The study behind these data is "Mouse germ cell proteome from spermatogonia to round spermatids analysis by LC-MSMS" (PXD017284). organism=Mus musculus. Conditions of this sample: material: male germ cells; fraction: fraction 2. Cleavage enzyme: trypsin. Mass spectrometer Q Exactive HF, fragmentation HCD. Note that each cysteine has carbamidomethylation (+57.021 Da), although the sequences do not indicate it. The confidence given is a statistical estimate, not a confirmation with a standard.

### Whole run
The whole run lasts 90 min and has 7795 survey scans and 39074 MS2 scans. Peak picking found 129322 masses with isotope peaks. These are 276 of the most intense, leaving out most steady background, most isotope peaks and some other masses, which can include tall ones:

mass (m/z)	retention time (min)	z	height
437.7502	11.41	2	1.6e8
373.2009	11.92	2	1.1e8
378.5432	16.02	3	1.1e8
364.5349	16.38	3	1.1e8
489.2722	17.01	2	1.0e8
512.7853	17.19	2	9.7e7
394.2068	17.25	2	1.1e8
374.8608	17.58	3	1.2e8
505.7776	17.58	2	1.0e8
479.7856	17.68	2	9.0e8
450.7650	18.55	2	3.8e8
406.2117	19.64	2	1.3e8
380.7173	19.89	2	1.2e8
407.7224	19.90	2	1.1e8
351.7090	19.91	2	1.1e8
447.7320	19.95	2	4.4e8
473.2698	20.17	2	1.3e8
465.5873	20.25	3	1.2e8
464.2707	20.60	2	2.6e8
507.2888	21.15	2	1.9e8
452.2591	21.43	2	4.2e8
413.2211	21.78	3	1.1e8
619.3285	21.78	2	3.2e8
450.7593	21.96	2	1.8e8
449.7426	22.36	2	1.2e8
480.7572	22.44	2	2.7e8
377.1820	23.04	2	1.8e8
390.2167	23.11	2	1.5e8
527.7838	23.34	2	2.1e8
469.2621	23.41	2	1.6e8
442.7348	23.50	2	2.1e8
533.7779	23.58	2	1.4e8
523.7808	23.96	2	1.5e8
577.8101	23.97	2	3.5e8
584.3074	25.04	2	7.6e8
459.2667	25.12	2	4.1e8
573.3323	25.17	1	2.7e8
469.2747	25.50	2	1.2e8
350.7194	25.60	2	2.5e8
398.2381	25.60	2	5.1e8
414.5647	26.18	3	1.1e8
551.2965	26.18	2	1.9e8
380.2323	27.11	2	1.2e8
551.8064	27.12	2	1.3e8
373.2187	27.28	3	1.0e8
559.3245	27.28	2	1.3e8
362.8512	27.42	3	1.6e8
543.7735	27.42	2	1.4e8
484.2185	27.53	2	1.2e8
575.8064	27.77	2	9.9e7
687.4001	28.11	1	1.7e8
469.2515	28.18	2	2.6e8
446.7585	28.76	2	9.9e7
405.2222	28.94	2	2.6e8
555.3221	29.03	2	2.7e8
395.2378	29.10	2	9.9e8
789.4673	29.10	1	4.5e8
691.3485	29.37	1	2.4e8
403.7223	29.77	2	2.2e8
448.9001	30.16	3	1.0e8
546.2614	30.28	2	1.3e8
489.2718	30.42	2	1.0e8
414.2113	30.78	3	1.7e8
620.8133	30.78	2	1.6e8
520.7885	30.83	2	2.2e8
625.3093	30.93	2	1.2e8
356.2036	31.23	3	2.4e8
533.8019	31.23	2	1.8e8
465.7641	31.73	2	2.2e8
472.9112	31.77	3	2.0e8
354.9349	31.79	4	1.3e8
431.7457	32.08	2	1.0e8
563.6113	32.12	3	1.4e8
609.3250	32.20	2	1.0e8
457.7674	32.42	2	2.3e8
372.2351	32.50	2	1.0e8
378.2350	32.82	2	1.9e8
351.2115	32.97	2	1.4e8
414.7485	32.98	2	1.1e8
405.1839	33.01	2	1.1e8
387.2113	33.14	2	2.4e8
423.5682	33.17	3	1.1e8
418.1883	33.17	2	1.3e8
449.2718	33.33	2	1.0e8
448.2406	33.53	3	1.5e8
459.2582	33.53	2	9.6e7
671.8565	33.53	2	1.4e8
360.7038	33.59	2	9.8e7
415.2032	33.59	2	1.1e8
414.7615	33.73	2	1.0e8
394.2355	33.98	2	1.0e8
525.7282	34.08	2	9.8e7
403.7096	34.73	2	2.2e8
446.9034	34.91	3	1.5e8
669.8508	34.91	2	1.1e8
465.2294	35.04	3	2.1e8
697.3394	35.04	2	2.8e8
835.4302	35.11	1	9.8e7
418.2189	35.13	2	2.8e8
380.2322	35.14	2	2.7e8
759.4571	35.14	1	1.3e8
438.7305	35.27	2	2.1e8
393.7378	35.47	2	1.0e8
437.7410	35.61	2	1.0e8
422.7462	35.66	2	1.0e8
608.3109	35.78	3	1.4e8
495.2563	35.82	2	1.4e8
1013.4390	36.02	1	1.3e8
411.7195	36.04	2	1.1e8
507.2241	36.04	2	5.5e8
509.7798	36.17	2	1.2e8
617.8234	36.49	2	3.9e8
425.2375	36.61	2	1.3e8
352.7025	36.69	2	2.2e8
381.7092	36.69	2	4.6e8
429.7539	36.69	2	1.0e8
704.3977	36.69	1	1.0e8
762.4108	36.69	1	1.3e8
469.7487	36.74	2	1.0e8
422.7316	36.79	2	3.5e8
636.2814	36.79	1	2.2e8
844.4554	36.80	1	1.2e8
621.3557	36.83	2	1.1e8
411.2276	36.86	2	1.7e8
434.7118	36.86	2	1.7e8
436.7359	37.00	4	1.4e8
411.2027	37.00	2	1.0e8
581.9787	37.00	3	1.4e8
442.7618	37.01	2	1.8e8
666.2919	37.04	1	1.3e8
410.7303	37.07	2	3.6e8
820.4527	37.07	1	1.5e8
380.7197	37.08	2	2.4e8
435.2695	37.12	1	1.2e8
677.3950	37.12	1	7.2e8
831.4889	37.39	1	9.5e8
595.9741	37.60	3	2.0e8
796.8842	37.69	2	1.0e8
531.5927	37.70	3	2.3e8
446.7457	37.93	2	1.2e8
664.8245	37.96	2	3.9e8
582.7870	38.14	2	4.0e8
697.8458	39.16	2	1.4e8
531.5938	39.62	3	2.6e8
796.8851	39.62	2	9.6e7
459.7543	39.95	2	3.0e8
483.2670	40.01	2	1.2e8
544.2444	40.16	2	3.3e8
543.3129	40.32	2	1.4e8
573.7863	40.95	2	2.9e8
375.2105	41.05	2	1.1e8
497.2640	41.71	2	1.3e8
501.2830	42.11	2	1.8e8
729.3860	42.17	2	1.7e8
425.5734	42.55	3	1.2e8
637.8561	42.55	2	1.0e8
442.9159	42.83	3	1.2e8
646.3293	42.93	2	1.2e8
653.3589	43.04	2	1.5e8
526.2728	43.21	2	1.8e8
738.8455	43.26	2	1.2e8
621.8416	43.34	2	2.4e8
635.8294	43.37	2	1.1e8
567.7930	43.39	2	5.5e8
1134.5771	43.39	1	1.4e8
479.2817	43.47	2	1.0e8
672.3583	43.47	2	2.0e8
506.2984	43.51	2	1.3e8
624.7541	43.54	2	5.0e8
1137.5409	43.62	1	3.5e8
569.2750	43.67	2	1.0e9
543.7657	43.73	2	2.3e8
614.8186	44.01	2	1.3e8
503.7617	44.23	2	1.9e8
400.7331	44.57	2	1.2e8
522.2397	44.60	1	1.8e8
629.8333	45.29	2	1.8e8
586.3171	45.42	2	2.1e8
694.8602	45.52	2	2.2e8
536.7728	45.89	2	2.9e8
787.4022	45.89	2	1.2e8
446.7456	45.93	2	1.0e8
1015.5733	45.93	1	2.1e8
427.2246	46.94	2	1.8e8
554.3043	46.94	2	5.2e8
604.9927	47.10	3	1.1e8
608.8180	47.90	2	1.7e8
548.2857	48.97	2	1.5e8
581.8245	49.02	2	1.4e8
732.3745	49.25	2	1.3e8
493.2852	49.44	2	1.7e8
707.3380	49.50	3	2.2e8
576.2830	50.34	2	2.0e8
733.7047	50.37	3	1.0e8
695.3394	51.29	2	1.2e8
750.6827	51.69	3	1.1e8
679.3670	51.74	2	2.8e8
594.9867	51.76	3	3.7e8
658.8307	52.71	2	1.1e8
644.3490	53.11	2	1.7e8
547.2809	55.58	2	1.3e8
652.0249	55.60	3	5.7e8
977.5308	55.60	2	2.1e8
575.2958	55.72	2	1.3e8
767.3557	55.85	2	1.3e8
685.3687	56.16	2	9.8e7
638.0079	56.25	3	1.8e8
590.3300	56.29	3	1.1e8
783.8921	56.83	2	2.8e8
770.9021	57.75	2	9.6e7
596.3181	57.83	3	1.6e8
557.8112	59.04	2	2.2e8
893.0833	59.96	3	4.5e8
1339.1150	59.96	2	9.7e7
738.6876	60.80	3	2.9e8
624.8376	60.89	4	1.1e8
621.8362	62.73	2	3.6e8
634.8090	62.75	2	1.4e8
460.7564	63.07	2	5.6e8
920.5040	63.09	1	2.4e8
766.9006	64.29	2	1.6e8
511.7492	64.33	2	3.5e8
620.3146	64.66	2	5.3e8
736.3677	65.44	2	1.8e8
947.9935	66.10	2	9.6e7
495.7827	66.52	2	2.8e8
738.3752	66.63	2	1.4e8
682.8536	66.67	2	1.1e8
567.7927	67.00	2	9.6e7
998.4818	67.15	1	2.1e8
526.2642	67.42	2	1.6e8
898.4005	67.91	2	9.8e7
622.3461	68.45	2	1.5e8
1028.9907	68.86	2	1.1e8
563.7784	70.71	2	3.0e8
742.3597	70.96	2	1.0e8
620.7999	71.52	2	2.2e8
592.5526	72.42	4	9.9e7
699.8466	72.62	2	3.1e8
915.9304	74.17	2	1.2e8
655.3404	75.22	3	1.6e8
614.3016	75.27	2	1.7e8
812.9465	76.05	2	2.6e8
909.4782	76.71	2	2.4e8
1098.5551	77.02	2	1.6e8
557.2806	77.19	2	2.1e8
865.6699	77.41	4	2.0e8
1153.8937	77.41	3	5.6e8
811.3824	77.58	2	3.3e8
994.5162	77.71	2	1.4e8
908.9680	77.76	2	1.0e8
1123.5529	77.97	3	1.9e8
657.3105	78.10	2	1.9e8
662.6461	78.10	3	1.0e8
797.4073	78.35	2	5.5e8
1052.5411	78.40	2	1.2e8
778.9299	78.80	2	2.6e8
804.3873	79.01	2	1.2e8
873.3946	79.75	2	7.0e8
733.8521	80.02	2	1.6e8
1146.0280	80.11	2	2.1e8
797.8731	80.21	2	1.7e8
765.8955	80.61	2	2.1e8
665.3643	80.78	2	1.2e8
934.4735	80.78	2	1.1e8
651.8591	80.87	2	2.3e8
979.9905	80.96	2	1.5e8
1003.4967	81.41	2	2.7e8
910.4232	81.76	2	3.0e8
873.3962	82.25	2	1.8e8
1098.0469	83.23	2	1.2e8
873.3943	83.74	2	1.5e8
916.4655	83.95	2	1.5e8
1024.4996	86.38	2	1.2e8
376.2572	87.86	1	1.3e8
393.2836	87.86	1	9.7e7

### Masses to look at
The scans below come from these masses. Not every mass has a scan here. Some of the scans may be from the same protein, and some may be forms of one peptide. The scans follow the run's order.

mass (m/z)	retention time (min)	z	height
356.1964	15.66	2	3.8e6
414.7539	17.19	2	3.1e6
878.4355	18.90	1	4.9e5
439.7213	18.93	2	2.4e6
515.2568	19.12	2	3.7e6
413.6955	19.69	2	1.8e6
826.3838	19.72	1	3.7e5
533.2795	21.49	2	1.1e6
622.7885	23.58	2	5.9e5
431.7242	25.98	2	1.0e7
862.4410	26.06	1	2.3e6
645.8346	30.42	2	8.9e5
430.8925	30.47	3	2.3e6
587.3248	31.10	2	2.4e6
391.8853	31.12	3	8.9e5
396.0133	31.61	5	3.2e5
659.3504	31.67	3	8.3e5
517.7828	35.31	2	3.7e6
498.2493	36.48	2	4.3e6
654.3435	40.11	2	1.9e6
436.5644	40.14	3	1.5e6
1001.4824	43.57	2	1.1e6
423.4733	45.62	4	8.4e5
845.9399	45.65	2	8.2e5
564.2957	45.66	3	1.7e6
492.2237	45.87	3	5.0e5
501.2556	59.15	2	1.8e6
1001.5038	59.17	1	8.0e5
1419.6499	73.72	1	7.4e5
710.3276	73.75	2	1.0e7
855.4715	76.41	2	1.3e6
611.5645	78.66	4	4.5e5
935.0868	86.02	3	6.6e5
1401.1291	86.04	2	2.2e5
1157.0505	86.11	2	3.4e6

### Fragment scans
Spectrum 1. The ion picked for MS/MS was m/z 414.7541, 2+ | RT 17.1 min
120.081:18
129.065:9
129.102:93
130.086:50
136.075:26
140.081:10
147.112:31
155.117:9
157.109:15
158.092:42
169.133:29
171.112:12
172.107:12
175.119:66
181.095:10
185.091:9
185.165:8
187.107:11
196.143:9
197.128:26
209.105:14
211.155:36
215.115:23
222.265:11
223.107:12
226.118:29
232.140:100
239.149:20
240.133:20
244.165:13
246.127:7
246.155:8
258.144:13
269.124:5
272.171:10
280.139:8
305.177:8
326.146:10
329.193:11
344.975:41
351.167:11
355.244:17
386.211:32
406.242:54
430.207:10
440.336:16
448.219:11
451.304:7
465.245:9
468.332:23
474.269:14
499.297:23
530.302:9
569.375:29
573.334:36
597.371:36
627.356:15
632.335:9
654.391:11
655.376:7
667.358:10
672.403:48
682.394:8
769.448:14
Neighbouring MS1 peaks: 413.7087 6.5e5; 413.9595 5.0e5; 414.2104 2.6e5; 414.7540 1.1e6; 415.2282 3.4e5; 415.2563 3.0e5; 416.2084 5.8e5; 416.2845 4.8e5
Fragment matches:
157.109,y_1-18
158.092,y_1-17
175.119,y_1
215.115,y_2-17
232.140,y_2
239.149,b_2-17
355.244,b_3
406.242,precursor-17^2
440.336,a_4
451.304,b_4-17
468.332,b_4
474.269,y_4
569.375,a_5
573.334,y_5
597.371,b_5
654.391,b_6
655.376,y_6-17
672.403,y_6
Putative IDs:
1) RVVLEGR: 0.99
From: Midasin (Mdn1, A2ANY6)

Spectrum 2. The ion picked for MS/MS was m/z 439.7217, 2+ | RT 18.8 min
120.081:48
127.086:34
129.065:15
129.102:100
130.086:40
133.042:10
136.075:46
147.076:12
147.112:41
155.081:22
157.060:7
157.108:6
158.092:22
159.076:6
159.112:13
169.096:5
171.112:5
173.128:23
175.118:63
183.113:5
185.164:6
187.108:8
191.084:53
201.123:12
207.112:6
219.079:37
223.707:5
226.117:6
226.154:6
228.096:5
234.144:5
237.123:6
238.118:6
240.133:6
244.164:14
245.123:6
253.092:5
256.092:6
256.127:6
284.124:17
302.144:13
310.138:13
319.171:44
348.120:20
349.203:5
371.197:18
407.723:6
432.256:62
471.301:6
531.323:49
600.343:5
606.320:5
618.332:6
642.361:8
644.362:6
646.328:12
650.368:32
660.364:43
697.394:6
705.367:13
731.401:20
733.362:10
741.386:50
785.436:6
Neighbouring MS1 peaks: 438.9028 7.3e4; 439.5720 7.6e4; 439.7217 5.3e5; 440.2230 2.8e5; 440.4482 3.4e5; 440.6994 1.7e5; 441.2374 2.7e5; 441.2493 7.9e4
Fragment matches:
155.081,b_2-64
157.108,y_1-18
158.092,y_1-17
175.118,y_1
191.084,a_2
219.079,b_2
245.123,y_2-17
284.124,b_3-64
302.144,y_3-17
319.171,y_3
348.120,b_3
407.723,precursor-64^2
432.256,y_4
531.323,y_5
660.364,y_6
731.401,y_7
Putative IDs:
1) M[Oxidation]AEVIGSR: 0.99
From: Midasin (Mdn1, A2ANY6)

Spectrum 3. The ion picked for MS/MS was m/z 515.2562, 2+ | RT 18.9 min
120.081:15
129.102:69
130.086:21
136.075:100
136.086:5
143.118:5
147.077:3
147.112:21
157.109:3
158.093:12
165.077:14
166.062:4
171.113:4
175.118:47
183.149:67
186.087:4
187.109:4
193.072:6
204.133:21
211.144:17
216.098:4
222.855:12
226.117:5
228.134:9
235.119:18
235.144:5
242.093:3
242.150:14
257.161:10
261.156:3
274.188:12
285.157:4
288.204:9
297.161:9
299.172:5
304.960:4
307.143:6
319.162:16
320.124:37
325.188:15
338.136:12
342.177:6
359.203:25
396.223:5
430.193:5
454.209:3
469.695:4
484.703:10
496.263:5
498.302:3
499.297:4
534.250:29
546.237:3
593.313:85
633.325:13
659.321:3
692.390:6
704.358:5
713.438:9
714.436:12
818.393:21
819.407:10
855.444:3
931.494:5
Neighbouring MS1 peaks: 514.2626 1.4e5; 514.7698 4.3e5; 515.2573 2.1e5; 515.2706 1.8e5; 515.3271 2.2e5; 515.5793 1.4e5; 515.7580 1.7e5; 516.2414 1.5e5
Fragment matches:
136.075,imm Y
147.077,a_2
157.109,y_1-18
158.093,y_1-17
175.118,y_1
235.119,int(PH)
297.161,y_5^2
320.124,b_3-18
338.136,b_3
342.177,y_3-17
359.203,y_3
496.263,y_4
534.250,b_5
593.313,y_5
692.390,y_6
855.444,y_7
Putative IDs:
1) SSYVPHPSR: 0.99
From: Midasin (Mdn1, A2ANY6)

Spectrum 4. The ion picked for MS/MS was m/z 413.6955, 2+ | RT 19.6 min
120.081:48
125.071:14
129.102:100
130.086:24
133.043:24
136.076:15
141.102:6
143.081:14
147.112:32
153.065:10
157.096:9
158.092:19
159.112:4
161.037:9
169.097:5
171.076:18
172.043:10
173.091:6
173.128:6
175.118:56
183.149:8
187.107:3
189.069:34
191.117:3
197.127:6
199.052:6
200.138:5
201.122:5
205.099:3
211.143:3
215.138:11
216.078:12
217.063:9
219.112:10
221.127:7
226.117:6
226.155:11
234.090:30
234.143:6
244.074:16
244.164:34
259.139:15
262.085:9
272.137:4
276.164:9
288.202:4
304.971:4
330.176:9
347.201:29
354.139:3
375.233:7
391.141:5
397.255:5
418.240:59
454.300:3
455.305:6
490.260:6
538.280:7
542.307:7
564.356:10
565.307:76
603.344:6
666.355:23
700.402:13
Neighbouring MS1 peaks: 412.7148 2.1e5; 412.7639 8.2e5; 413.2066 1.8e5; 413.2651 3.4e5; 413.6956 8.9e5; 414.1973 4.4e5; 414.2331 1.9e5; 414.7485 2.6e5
Fragment matches:
120.081,imm F
133.043,a_1
143.081,int(AA)
158.092,y_1-17
173.091,int(AT)
175.118,y_1
191.117,int(FA-28)
219.112,int(FA)
234.090,a_2
244.074,b_2-18
259.139,y_2-17
262.085,b_2
276.164,y_2
330.176,y_3-17
347.201,y_3
391.141,b_3-18
418.240,y_4
565.307,y_5
666.355,y_6
Putative IDs:
1) CTFAATR: 0.99
From: Midasin (Mdn1, A2ANY6)

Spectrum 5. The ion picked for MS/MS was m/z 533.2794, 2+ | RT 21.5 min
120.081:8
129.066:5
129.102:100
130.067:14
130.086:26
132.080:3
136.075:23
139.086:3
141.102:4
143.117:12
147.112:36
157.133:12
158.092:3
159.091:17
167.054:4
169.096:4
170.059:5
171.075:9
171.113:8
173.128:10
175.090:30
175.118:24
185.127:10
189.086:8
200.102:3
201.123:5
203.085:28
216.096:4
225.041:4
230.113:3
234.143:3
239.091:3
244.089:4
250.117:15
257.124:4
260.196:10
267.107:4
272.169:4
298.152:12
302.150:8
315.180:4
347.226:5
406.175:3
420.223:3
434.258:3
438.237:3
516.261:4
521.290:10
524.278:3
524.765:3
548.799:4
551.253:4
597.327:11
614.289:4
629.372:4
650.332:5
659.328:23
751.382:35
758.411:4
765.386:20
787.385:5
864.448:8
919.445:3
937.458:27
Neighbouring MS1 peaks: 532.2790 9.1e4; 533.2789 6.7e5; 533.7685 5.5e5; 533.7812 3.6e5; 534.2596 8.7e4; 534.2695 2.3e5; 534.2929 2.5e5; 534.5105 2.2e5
Fragment matches:
129.102,y_1-18
130.086,y_1-17
147.112,y_1
159.091,imm W
260.196,y_2
298.152,b_2-17
315.180,b_2
347.226,y_3
434.258,y_4
521.290,y_5
524.278,precursor-18^2
524.765,precursor-17^2
614.289,b_5-18
650.332,y_6
751.382,y_7
919.445,b_8
937.458,y_8
Putative IDs:
1) KWTESSSLK: 0.99
From: Meiosis-specific protein MEI4 (Mei4, Q8BRM6)

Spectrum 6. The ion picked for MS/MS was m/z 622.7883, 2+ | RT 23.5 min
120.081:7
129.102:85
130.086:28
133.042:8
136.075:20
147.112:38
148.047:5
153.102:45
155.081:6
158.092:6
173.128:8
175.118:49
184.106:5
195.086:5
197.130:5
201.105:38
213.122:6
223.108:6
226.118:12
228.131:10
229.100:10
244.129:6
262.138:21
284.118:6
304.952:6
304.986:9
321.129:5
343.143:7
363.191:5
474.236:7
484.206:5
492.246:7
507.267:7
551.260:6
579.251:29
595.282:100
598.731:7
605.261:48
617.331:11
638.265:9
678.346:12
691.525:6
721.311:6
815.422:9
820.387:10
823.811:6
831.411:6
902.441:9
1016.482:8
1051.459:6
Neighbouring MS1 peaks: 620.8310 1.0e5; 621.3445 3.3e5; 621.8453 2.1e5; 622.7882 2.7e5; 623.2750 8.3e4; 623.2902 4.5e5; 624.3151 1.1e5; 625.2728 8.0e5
Fragment matches:
129.102,y_1-18
130.086,y_1-17
147.112,y_1
201.105,a_2
229.100,b_2
244.129,y_2-18
262.138,y_2
284.118,b_5^2
343.143,b_3
638.265,b_6
678.346,y_6
721.311,b_7-18
902.441,y_8
1016.482,y_9
Putative IDs:
1) PMNSHATMLDK: 0.99
From: Midasin (Mdn1, A2ANY6)

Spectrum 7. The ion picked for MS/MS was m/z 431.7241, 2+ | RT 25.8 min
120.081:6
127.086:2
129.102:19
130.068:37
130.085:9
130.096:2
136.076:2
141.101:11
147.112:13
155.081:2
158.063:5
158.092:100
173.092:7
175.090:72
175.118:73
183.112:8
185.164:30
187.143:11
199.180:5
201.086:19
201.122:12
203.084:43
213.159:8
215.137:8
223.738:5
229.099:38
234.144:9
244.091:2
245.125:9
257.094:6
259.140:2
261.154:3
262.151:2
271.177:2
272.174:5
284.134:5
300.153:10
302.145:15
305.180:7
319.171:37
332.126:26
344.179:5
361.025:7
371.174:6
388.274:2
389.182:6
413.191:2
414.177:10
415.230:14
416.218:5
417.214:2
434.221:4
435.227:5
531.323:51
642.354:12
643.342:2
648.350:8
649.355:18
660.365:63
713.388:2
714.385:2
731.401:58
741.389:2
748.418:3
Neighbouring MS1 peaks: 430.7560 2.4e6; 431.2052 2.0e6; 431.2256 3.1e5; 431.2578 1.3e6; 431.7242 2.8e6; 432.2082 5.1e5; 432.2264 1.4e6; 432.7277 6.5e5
Compared with scan 2, this peptide measures about 16.00 Da lighter. The peaks in common include that scan's y_1, y_3, y_5, y_6 and y_7. Moved by the same mass: that scan's b_2 to 203.084, b_3 to 332.126.
Fragment matches:
158.092,y_1-17
173.092,int(AE-28)
175.090,a_2
175.118,y_1
185.164,int(VI-28)
201.086,int(AE)
203.084,b_2
213.159,int(VI)
245.125,y_2-17
262.151,y_2
300.153,int(AEV)
302.145,y_3-17
319.171,y_3
332.126,b_3
415.230,y_4-17
531.323,y_5
642.354,y_6-18
643.342,y_6-17
660.365,y_6
713.388,y_7-18
731.401,y_7
Putative IDs:
1) MAEVIGSR: 0.99
From: Midasin (Mdn1, A2ANY6)

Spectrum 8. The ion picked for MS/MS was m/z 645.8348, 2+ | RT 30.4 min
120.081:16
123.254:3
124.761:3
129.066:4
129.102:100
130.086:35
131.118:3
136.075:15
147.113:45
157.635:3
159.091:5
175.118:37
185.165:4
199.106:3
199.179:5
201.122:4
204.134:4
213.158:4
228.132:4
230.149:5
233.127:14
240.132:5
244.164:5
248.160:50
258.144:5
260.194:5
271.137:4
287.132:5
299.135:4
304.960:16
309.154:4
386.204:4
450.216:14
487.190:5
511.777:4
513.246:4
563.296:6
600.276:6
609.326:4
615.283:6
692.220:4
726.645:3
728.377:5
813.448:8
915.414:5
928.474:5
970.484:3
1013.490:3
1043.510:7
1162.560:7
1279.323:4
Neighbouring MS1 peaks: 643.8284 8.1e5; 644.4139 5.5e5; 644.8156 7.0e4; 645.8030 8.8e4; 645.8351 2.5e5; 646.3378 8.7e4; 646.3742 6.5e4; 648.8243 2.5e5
Fragment matches:
120.081,imm F
129.102,y_1-18
130.086,y_1-17
147.113,y_1
199.106,b_2-17
201.122,int(IS)
230.149,y_2-18
248.160,y_2
299.135,b_5-18^2
450.216,y_4
487.190,int(SFDH)
513.246,b_9-18^2
563.296,y_5
615.283,b_5
728.377,b_6
813.448,y_7
928.474,b_8
1043.510,b_9
1162.560,y_10
Putative IDs:
1) KSFDHLISDTK: 0.99
From: Neurofibromin (Nf1, Q04690)

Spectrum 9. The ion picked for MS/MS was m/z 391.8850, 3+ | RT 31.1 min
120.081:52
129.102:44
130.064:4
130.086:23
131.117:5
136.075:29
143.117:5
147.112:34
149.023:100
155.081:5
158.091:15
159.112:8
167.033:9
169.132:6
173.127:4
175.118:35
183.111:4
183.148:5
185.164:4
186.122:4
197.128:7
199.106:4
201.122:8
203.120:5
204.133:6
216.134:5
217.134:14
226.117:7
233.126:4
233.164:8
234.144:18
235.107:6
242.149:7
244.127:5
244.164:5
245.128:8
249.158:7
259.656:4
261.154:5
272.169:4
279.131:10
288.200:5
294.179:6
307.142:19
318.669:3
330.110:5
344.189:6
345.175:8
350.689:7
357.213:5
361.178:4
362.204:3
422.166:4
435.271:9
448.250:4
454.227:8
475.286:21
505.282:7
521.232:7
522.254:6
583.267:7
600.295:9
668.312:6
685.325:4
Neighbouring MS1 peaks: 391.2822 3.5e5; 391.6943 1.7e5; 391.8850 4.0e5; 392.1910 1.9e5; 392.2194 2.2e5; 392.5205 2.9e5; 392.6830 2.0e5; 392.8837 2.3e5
Fragment matches:
129.102,y_1-18
130.086,y_1-17
147.112,y_1
216.134,a_2
226.117,b_2-18
234.144,y_2
244.127,b_2
344.189,y_3-18
345.175,y_3-17
357.213,b_3
362.204,y_3
454.227,b_4-17
475.286,y_4
583.267,b_5-17
600.295,b_5
Putative IDs:
1) KDLNEVLQSK: 0.99
From: Midasin (Mdn1, A2ANY6)

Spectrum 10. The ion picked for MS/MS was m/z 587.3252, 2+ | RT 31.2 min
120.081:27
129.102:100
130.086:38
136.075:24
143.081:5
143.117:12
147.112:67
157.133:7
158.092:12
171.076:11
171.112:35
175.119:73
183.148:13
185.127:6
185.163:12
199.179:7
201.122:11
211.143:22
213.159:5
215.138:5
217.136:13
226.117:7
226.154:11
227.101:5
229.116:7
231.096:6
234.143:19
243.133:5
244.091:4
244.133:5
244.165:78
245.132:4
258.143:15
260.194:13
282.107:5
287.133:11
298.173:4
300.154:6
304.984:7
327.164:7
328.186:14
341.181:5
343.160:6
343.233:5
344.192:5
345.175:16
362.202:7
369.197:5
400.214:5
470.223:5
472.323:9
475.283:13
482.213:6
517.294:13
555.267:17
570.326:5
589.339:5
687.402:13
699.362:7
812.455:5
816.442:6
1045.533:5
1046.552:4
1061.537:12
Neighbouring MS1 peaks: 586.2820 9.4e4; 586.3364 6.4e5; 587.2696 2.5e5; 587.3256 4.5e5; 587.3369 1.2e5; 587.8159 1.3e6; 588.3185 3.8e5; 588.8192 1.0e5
The same neutral mass as scan 9, in a different charge state and at about the same time. The peaks in common include scan 9's b_2, y_1, y_2, y_3 and y_4.
Fragment matches:
129.102,y_1-18
130.086,y_1-17
147.112,y_1
226.117,b_2-18
227.101,b_2-17
234.143,y_2
244.133,b_2
341.181,b_6-18^2
343.160,int(DLN)
344.192,y_3-18
345.175,y_3-17
362.202,y_3
400.214,y_7-18^2
475.283,y_4
699.362,b_6
812.455,b_7
1045.533,y_9
Putative IDs:
1) KDLNEVLQSK: 0.99
From: Midasin (Mdn1, A2ANY6)

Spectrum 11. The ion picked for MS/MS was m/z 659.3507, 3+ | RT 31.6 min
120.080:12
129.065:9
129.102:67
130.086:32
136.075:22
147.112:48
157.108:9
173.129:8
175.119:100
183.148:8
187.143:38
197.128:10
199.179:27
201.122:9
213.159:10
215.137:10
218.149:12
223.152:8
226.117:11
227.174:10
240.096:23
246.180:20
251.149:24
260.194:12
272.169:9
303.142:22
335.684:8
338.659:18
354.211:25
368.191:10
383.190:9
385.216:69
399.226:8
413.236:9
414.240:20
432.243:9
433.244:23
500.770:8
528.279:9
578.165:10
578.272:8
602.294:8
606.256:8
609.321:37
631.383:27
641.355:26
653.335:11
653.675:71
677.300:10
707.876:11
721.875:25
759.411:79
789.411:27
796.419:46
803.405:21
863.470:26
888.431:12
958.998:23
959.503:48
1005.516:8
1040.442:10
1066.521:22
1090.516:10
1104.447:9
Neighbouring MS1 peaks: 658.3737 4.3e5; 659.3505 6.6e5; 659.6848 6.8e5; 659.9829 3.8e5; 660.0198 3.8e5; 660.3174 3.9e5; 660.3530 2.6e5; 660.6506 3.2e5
Fragment matches:
136.075,imm Y
157.108,y_1-18
175.119,y_1
197.128,int(PV)
226.117,int(PQ)
251.149,int(IH)
335.684,b_5^2
354.211,y_3-17
368.191,b_3-17
385.216,b_3
432.243,b_7-17^2
500.770,b_8-17^2
609.321,b_10^2
653.335,b_5-17
653.675,precursor-17^3
721.875,b_12^2
759.411,y_6
796.419,y_13^2
803.405,b_13^2
863.470,b_7-17
Putative IDs:
1) RLDERPIHAEPQYPVR: 0.90
From: Cadherin-2 (Cdh2, P15116)

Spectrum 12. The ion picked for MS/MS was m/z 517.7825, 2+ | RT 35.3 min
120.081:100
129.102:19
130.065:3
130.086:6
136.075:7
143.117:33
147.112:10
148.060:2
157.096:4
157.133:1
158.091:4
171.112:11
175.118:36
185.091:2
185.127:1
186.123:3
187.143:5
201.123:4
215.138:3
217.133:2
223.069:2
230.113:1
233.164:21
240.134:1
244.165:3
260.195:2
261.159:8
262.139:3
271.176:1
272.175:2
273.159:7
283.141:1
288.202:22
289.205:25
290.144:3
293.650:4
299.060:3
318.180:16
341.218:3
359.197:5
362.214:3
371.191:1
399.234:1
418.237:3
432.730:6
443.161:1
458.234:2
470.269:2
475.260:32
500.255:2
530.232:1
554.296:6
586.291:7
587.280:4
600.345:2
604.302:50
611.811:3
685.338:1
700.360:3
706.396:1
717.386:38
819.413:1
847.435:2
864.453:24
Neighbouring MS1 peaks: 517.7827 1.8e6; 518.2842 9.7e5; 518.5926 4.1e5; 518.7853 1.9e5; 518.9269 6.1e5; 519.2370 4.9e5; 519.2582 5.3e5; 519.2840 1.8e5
Fragment matches:
120.081,imm F
143.117,a_2
158.091,y_1-17
171.112,b_2
175.118,y_1
186.123,int(GK)
233.164,int(LF-28)
261.159,int(LF)
290.144,y_2
293.650,y_5-18^2
318.180,b_3
359.197,y_6^2
418.237,y_3
432.730,y_7^2
458.234,y_4-17
475.260,y_4
586.291,y_5-18
587.280,y_5-17
604.302,y_5
700.360,y_6-17
717.386,y_6
847.435,y_7-17
864.453,y_7
Putative IDs:
1) GLFLEGKDR: 0.99
From: Midasin (Mdn1, A2ANY6)

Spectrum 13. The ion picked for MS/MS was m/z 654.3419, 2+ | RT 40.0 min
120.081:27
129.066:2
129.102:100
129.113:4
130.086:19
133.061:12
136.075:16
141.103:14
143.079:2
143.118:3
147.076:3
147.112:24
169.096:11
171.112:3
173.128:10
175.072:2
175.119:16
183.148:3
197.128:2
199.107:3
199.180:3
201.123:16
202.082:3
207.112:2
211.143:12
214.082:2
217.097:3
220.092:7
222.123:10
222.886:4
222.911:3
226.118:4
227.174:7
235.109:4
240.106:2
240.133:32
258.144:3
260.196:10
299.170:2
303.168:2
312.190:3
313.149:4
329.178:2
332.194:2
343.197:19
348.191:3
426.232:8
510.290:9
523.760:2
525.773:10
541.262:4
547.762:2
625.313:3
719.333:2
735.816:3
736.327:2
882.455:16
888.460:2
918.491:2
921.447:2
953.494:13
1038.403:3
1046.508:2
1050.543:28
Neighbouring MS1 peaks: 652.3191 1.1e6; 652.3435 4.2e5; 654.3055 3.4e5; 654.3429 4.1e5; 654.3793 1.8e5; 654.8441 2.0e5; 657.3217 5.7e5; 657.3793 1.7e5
Fragment matches:
129.102,y_1-18
130.086,y_1-17
136.075,imm Y
147.112,y_1
226.118,int(PAG)
240.133,b_2-18
258.144,b_2
260.196,y_2
313.149,int(PAGS)
329.178,int(AGSI)
426.232,b_4
510.290,y_4
525.773,y_10^2
541.262,int(PAGSID)
625.313,y_5
882.455,y_8
953.494,y_9
1050.543,y_10
Putative IDs:
1) EKPAGSIDSYLK: 0.99
From: Uncharacterized protein KIAA0513 (Kiaa0513, Q8R0A7)

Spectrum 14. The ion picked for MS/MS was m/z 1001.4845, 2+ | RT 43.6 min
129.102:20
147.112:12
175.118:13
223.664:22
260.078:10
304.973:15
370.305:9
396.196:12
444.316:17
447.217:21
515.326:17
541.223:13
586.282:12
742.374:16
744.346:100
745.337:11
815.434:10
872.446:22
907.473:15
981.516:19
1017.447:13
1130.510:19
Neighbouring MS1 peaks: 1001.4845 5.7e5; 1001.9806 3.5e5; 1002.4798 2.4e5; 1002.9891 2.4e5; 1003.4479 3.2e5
Fragment matches:
129.102,y_1-18
147.112,y_1
447.217,y_5
541.223,int(PAEGGE)
744.346,y_8
872.446,y_9
1017.447,b_9
1130.510,b_10
Putative IDs:
1) GTQHSDMFLLKPAEGGEGK: 0.90
From: Kelch domain-containing protein 4 (Klhdc4, Q921I2)

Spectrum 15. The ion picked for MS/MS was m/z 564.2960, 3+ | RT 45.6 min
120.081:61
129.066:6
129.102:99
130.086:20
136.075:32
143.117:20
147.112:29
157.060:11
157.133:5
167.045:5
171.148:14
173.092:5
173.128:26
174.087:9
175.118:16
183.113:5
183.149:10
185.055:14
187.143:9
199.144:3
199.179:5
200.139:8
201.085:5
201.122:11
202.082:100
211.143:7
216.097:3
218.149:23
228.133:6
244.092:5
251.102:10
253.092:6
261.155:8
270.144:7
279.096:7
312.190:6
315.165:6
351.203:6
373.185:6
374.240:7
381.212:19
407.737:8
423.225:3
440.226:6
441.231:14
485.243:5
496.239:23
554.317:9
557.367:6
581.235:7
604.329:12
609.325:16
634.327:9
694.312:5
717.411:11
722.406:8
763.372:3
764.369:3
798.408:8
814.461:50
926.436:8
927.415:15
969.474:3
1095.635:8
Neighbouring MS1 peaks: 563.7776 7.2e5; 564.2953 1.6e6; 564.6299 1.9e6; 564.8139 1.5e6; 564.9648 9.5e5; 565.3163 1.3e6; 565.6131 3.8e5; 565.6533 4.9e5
Fragment matches:
120.081,imm F
129.102,y_1-18
130.086,y_1-17
136.075,imm Y
147.112,y_1
200.139,y_2-18
201.122,y_2-17
218.149,y_2
381.212,y_3
485.243,b_8^2
496.239,y_4
609.325,y_5
722.406,y_6
764.369,b_13-17^2
969.474,b_8
Putative IDs:
1) FKAEHDQLLLN[Deamidated]YAK: 0.90
From: Lamin-B1 (Lmnb1, P14733)

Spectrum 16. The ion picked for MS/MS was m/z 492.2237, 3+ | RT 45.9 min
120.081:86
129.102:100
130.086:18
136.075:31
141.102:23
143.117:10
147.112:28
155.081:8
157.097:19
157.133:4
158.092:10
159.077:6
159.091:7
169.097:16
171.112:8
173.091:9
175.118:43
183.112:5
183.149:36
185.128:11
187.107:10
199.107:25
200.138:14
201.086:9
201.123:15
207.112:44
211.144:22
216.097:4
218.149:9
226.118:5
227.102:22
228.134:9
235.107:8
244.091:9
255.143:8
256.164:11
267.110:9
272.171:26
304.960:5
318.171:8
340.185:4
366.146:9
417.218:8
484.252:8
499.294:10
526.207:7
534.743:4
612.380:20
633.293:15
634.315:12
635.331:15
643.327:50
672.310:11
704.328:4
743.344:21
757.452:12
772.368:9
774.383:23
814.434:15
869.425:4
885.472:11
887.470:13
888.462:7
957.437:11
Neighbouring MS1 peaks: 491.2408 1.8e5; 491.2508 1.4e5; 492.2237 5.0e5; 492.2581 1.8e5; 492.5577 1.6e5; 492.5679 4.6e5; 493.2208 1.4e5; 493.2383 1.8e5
Fragment matches:
120.081,imm F
136.075,imm Y
158.092,y_1-17
175.118,y_1
366.146,b_3
417.218,y_3
633.293,y_5
704.328,y_6
Putative IDs:
1) M[Oxidation]FAEYLASENQR: 0.90
From: Coatomer subunit epsilon (Cope, O89079)
Likely interfering peptide: GVSFQDVAGMHEAK/3 at m/z 492.57, with y_1 147.112, b_2 157.097, y_2 218.149, y_4 484.252, y_6 672.310, y_7 743.344, y_9 957.437

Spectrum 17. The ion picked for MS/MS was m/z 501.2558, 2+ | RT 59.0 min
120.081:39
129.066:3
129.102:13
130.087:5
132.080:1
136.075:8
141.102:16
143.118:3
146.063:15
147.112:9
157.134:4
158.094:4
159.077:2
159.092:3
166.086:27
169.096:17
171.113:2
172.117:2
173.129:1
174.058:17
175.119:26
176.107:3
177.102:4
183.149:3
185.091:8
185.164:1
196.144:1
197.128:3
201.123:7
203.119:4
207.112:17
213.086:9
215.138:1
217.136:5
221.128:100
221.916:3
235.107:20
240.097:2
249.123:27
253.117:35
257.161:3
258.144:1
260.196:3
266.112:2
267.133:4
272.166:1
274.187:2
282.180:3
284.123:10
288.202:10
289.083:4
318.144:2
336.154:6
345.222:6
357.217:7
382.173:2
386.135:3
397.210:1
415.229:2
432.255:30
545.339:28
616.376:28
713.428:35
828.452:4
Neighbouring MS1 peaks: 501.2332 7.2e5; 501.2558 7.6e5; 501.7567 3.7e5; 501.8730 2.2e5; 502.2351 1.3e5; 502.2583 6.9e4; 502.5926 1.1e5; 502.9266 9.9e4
Fragment matches:
146.063,a_1
158.094,y_1-17
174.058,b_1
175.119,y_1
257.161,y_2-17
258.144,int(SAV)
274.187,y_2
282.180,int(PAL)
284.123,int(DPA)
289.083,b_2
345.222,y_3
357.217,y_7^2
386.135,b_3
415.229,y_4-17
432.255,y_4
545.339,y_5
616.376,y_6
713.428,y_7
828.452,y_8
Putative IDs:
1) [Acetyl]-MDPALSAVR: 0.99
From: Telomere length regulation protein TEL2 homolog (Telo2, Q9DC40)

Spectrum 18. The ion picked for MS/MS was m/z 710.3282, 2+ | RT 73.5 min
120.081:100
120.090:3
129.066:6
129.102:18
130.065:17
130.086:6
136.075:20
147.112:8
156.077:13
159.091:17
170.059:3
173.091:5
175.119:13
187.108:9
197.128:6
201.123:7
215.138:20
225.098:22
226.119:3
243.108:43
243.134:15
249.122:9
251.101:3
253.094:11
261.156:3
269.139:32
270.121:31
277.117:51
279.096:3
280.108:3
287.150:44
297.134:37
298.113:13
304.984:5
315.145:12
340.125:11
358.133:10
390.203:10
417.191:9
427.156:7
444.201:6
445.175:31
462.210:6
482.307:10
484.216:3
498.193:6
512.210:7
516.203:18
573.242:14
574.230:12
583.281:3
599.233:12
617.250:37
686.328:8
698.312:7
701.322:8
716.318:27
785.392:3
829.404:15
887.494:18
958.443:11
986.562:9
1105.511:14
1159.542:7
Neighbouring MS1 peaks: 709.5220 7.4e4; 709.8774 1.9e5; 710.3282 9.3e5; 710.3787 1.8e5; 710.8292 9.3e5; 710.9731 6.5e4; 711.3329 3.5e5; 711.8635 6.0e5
Fragment matches:
120.081,imm F
159.091,imm W
173.091,int(TA)
201.123,int(VT)
215.138,int(EL-28)
225.098,y_2-18
243.108,y_2
243.134,int(EL)
249.122,int(FE-28)
253.094,int(DH)
277.117,int(FE)
287.150,a_2
297.134,b_2-18
315.145,b_2
340.125,y_3-18
358.133,y_3
390.203,int(FEL)
427.156,y_4-18
444.201,b_3-18
462.210,b_3
498.193,y_5-18
516.203,y_5
573.242,b_4-18
574.230,b_4-17
617.250,y_6
686.328,b_5-18
698.312,y_7-18
701.322,precursor-18^2
716.318,y_7
785.392,b_6-18
829.404,y_8
958.443,y_9
1105.511,y_10
1159.542,b_10-18
Putative IDs:
1) QWFELVTASDHS: 0.99
From: Midasin (Mdn1, A2ANY6)

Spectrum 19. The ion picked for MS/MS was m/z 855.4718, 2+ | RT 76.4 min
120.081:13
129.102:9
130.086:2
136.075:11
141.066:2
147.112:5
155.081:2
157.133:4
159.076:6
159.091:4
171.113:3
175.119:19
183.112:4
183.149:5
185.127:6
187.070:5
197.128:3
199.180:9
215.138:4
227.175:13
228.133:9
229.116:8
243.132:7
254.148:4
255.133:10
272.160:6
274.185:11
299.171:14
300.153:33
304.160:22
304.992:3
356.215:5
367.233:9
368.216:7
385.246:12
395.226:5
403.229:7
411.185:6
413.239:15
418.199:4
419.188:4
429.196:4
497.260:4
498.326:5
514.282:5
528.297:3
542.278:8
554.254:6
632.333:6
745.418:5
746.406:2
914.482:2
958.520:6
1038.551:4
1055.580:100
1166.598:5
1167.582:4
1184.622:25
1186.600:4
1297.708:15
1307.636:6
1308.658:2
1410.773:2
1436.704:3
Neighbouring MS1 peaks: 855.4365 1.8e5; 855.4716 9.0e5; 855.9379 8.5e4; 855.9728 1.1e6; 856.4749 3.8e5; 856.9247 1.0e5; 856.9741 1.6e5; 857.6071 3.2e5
Fragment matches:
155.081,int(PG)
157.133,int(AL-28)
159.076,int(N[Deamidated]A-28)
175.119,y_1
185.127,int(AL)
187.070,int(N[Deamidated]A)
197.128,int(LT-18)
199.180,int(LL-28)
215.138,int(LT)
227.175,int(LL)
228.133,int(IN)
229.116,b_2
243.132,int(LE)
272.160,a_3
300.153,b_3
304.160,y_2
356.215,int(LLE)
385.246,a_4
395.226,b_4-18
413.239,b_4
418.199,y_3
528.297,y_10^2
632.333,y_5
745.418,y_6
958.520,y_9
1038.551,y_10-17
1055.580,y_10
1166.598,y_11-18
1167.582,y_11-17
1184.622,y_11
1297.708,y_12
1410.773,y_13
Putative IDs:
1) LN[Deamidated]ALLEPGGVLTINER: 0.95
From: Midasin (Mdn1, A2ANY6)

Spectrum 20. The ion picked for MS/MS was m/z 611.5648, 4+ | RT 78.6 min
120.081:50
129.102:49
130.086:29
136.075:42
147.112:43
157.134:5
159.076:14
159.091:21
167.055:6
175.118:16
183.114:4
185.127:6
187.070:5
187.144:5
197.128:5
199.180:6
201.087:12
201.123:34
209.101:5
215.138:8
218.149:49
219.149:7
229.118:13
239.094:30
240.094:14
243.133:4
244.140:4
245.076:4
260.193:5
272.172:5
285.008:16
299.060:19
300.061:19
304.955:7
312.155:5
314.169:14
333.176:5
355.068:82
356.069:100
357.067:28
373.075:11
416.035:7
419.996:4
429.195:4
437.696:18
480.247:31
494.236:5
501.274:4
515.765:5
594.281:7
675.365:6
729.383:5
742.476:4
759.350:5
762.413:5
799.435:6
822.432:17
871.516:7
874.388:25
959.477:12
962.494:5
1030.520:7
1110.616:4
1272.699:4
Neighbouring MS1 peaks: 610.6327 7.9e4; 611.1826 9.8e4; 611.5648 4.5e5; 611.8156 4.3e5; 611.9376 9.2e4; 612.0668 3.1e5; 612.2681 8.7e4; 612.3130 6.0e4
Fragment matches:
120.081,imm F
129.102,y_1-18
130.086,y_1-17
147.112,y_1
201.123,y_2-17
218.149,y_2
244.140,b_2
314.169,int(LEA)
333.176,y_3
429.195,int(DLEA)
437.696,b_7^2
480.247,y_8^2
494.236,b_8^2
501.274,b_4
515.765,y_9^2
594.281,b_10^2
675.365,y_6
759.350,b_6
822.432,y_7
874.388,b_7
959.477,y_8
1030.520,y_9
Putative IDs:
1) SRKEEEDLEALIAHFQTLDAK: 0.99
From: Kelch domain-containing protein 4 (Klhdc4, Q921I2)

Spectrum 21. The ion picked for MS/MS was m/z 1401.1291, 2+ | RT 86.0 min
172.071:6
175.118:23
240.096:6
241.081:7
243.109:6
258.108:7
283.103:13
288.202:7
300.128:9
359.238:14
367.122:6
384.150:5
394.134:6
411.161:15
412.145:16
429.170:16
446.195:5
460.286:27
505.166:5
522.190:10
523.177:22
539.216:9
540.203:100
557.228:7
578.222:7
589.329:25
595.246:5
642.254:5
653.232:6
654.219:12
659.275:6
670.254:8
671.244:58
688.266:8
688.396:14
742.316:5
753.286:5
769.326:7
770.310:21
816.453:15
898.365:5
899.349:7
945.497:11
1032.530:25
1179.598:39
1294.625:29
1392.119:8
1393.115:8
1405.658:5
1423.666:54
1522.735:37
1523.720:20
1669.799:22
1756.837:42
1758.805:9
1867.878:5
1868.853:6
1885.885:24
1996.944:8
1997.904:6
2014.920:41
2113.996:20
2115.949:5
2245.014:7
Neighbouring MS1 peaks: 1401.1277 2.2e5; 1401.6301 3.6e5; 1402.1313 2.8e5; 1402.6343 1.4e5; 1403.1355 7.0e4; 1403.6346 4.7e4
Fragment matches:
172.071,int(GN)
175.118,y_1
240.096,b_2-18
241.081,b_2-17
243.109,int(NQ)
258.108,b_2
288.202,y_2
300.128,int(GNQ)
359.238,y_3
411.161,b_4-18
412.145,b_4-17
429.170,b_4
460.286,y_4
539.216,b_5-18
540.203,b_5-17
557.228,b_5
589.329,y_5
670.254,b_6-18
671.244,b_6-17
688.266,b_6
688.396,y_6
769.326,b_7-18
770.310,b_7-17
816.453,y_7
898.365,b_8-18
899.349,b_8-17
945.497,y_8
1032.530,y_9
1179.598,y_10
1294.625,y_11
1392.119,precursor-18^2
1405.658,y_12-18
1423.666,y_12
1522.735,y_13
1669.799,y_14
1756.837,y_15
1867.878,y_16-18
1868.853,y_16-17
1885.885,y_16
1997.904,y_17-17
2014.920,y_17
2113.996,y_18
2245.014,y_19
Putative IDs:
1) QEGNQMVEESFVEDFSEQVETAIR: 0.99
From: Midasin (Mdn1, A2ANY6)

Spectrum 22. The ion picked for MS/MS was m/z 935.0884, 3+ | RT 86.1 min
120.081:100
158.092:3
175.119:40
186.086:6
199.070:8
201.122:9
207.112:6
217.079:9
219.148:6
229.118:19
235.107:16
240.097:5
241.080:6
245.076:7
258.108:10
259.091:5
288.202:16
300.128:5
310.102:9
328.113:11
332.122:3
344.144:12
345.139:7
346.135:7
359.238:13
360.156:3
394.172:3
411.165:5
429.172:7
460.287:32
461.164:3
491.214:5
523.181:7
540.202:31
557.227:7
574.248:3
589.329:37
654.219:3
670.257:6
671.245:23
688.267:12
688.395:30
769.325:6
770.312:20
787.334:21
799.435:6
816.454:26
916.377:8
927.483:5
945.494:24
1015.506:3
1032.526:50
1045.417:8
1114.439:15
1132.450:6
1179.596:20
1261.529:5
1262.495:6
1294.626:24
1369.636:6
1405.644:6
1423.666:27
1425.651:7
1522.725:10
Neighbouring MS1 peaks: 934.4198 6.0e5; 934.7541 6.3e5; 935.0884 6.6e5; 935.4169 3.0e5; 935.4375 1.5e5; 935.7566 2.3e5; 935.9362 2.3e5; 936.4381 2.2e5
Fragment matches:
120.081,imm F
158.092,y_1-17
175.119,y_1
199.070,int(ES-18)
201.122,int(VE-28)
207.112,int(SF-28)
217.079,int(ES)
229.118,int(VE)
235.107,int(SF)
240.097,b_2-18
241.080,b_2-17
245.076,int(ED)
258.108,b_2
259.091,int(EE)
288.202,y_2
300.128,int(GNQ)
344.144,int(VED)
345.139,int(SEQ)
359.238,y_3
360.156,int(MVE)
411.165,b_4-18
429.172,b_4
460.287,y_4
491.214,int(FVED)
540.202,b_5-17
557.227,b_5
589.329,y_5
670.257,b_6-18
671.245,b_6-17
688.267,b_6
688.395,y_6
769.325,b_7-18
770.312,b_7-17
787.334,b_7
799.435,y_7-17
816.454,y_7
916.377,b_8
927.483,y_8-18
945.494,y_8
1015.506,y_9-17
1032.526,y_9
1045.417,b_9
1114.439,b_10-18
1132.450,b_10
1179.596,y_10
1261.529,b_11-18
1262.495,b_11-17
1294.626,y_11
1405.644,y_12-18
1423.666,y_12
1522.725,y_13
Putative IDs:
1) QEGNQMVEESFVEDFSEQVETAIR selected as M+2: 0.99
From: Midasin (Mdn1, A2ANY6)

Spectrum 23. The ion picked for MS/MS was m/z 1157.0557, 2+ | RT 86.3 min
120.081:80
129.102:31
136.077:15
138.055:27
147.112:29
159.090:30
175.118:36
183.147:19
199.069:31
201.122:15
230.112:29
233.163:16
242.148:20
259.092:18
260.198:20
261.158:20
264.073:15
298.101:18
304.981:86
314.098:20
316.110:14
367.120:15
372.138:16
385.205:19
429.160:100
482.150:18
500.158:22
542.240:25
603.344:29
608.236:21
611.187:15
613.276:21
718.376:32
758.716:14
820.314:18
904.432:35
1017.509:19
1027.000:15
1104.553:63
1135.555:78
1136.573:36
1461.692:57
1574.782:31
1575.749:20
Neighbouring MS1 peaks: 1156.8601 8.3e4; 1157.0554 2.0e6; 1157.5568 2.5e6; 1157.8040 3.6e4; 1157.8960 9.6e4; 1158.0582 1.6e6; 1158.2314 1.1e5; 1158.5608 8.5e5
Fragment matches:
120.081,imm F
175.118,y_1
314.098,b_3-18
603.344,y_5
608.236,b_5-18
718.376,y_6
904.432,y_8
1017.509,y_9
1104.553,y_10
1461.692,y_13
1574.782,y_14
Putative IDs:
1) EDSFFLLDEISLADDSVLER: 0.90
From: Midasin (Mdn1, A2ANY6)

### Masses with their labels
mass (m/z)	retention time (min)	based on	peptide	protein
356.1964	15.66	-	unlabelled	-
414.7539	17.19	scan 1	RVVLEGR	Mdn1
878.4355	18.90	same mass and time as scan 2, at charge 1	M[Oxidation]AEVIGSR	Mdn1
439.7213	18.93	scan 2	M[Oxidation]AEVIGSR	Mdn1
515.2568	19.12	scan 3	SSYVPHPSR	Mdn1
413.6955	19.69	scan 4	CTFAATR	Mdn1
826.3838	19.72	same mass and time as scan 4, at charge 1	CTFAATR	Mdn1
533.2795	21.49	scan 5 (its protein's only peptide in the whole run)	KWTESSSLK	Mei4 (rests on one peptide)
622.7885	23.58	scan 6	PMNSHATMLDK	Mdn1
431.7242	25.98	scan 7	MAEVIGSR	Mdn1
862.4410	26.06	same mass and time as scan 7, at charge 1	MAEVIGSR	Mdn1
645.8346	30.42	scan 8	KSFDHLISDTK	Nf1
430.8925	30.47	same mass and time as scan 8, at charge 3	KSFDHLISDTK	Nf1
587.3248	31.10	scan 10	KDLNEVLQSK	Mdn1
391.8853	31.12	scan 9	KDLNEVLQSK	Mdn1
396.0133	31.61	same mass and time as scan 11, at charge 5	RLDERPIHAEPQYPVR	Cdh2
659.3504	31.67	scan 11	RLDERPIHAEPQYPVR	Cdh2
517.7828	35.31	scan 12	GLFLEGKDR	Mdn1
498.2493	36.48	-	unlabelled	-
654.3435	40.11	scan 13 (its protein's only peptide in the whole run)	EKPAGSIDSYLK	Kiaa0513 (rests on one peptide)
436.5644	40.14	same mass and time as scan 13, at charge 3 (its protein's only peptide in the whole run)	EKPAGSIDSYLK	Kiaa0513 (rests on one peptide)
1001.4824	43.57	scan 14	GTQHSDMFLLKPAEGGEGK	Klhdc4
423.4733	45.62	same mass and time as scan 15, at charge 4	FKAEHDQLLLN[Deamidated]YAK	Lmnb1
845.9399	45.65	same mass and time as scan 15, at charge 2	FKAEHDQLLLN[Deamidated]YAK	Lmnb1
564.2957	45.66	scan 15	FKAEHDQLLLN[Deamidated]YAK	Lmnb1
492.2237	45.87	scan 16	M[Oxidation]FAEYLASENQR	Cope
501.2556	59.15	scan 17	[Acetyl]-MDPALSAVR	Telo2
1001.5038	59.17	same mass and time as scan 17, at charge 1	[Acetyl]-MDPALSAVR	Telo2
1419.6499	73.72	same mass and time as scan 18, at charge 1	QWFELVTASDHS	Mdn1
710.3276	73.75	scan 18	QWFELVTASDHS	Mdn1
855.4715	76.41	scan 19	LN[Deamidated]ALLEPGGVLTINER	Mdn1
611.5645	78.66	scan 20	SRKEEEDLEALIAHFQTLDAK	Klhdc4
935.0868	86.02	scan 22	QEGNQMVEESFVEDFSEQVETAIR selected as M+2	Mdn1
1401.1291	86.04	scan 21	QEGNQMVEESFVEDFSEQVETAIR	Mdn1
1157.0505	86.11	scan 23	EDSFFLLDEISLADDSVLER	Mdn1

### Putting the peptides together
- Scans 1, 2, 3, 4, 6, 7, 9, 10, 12, 18, 19, 21, 22 and 23: 11 peptides of Midasin (Mdn1, A2ANY6). These scans cover residues 456-466, 479-488, 534-540, 590-597, 645-651, 1456-1475, 2023-2031, 2250-2265, 4480-4503, 5493-5501 and 5578-5589 of its 5589 residues.
- Scans 14 and 20: 2 peptides of Kelch domain-containing protein 4 (Klhdc4, Q921I2). These scans cover residues 29-49 and 262-280 of its 584 residues.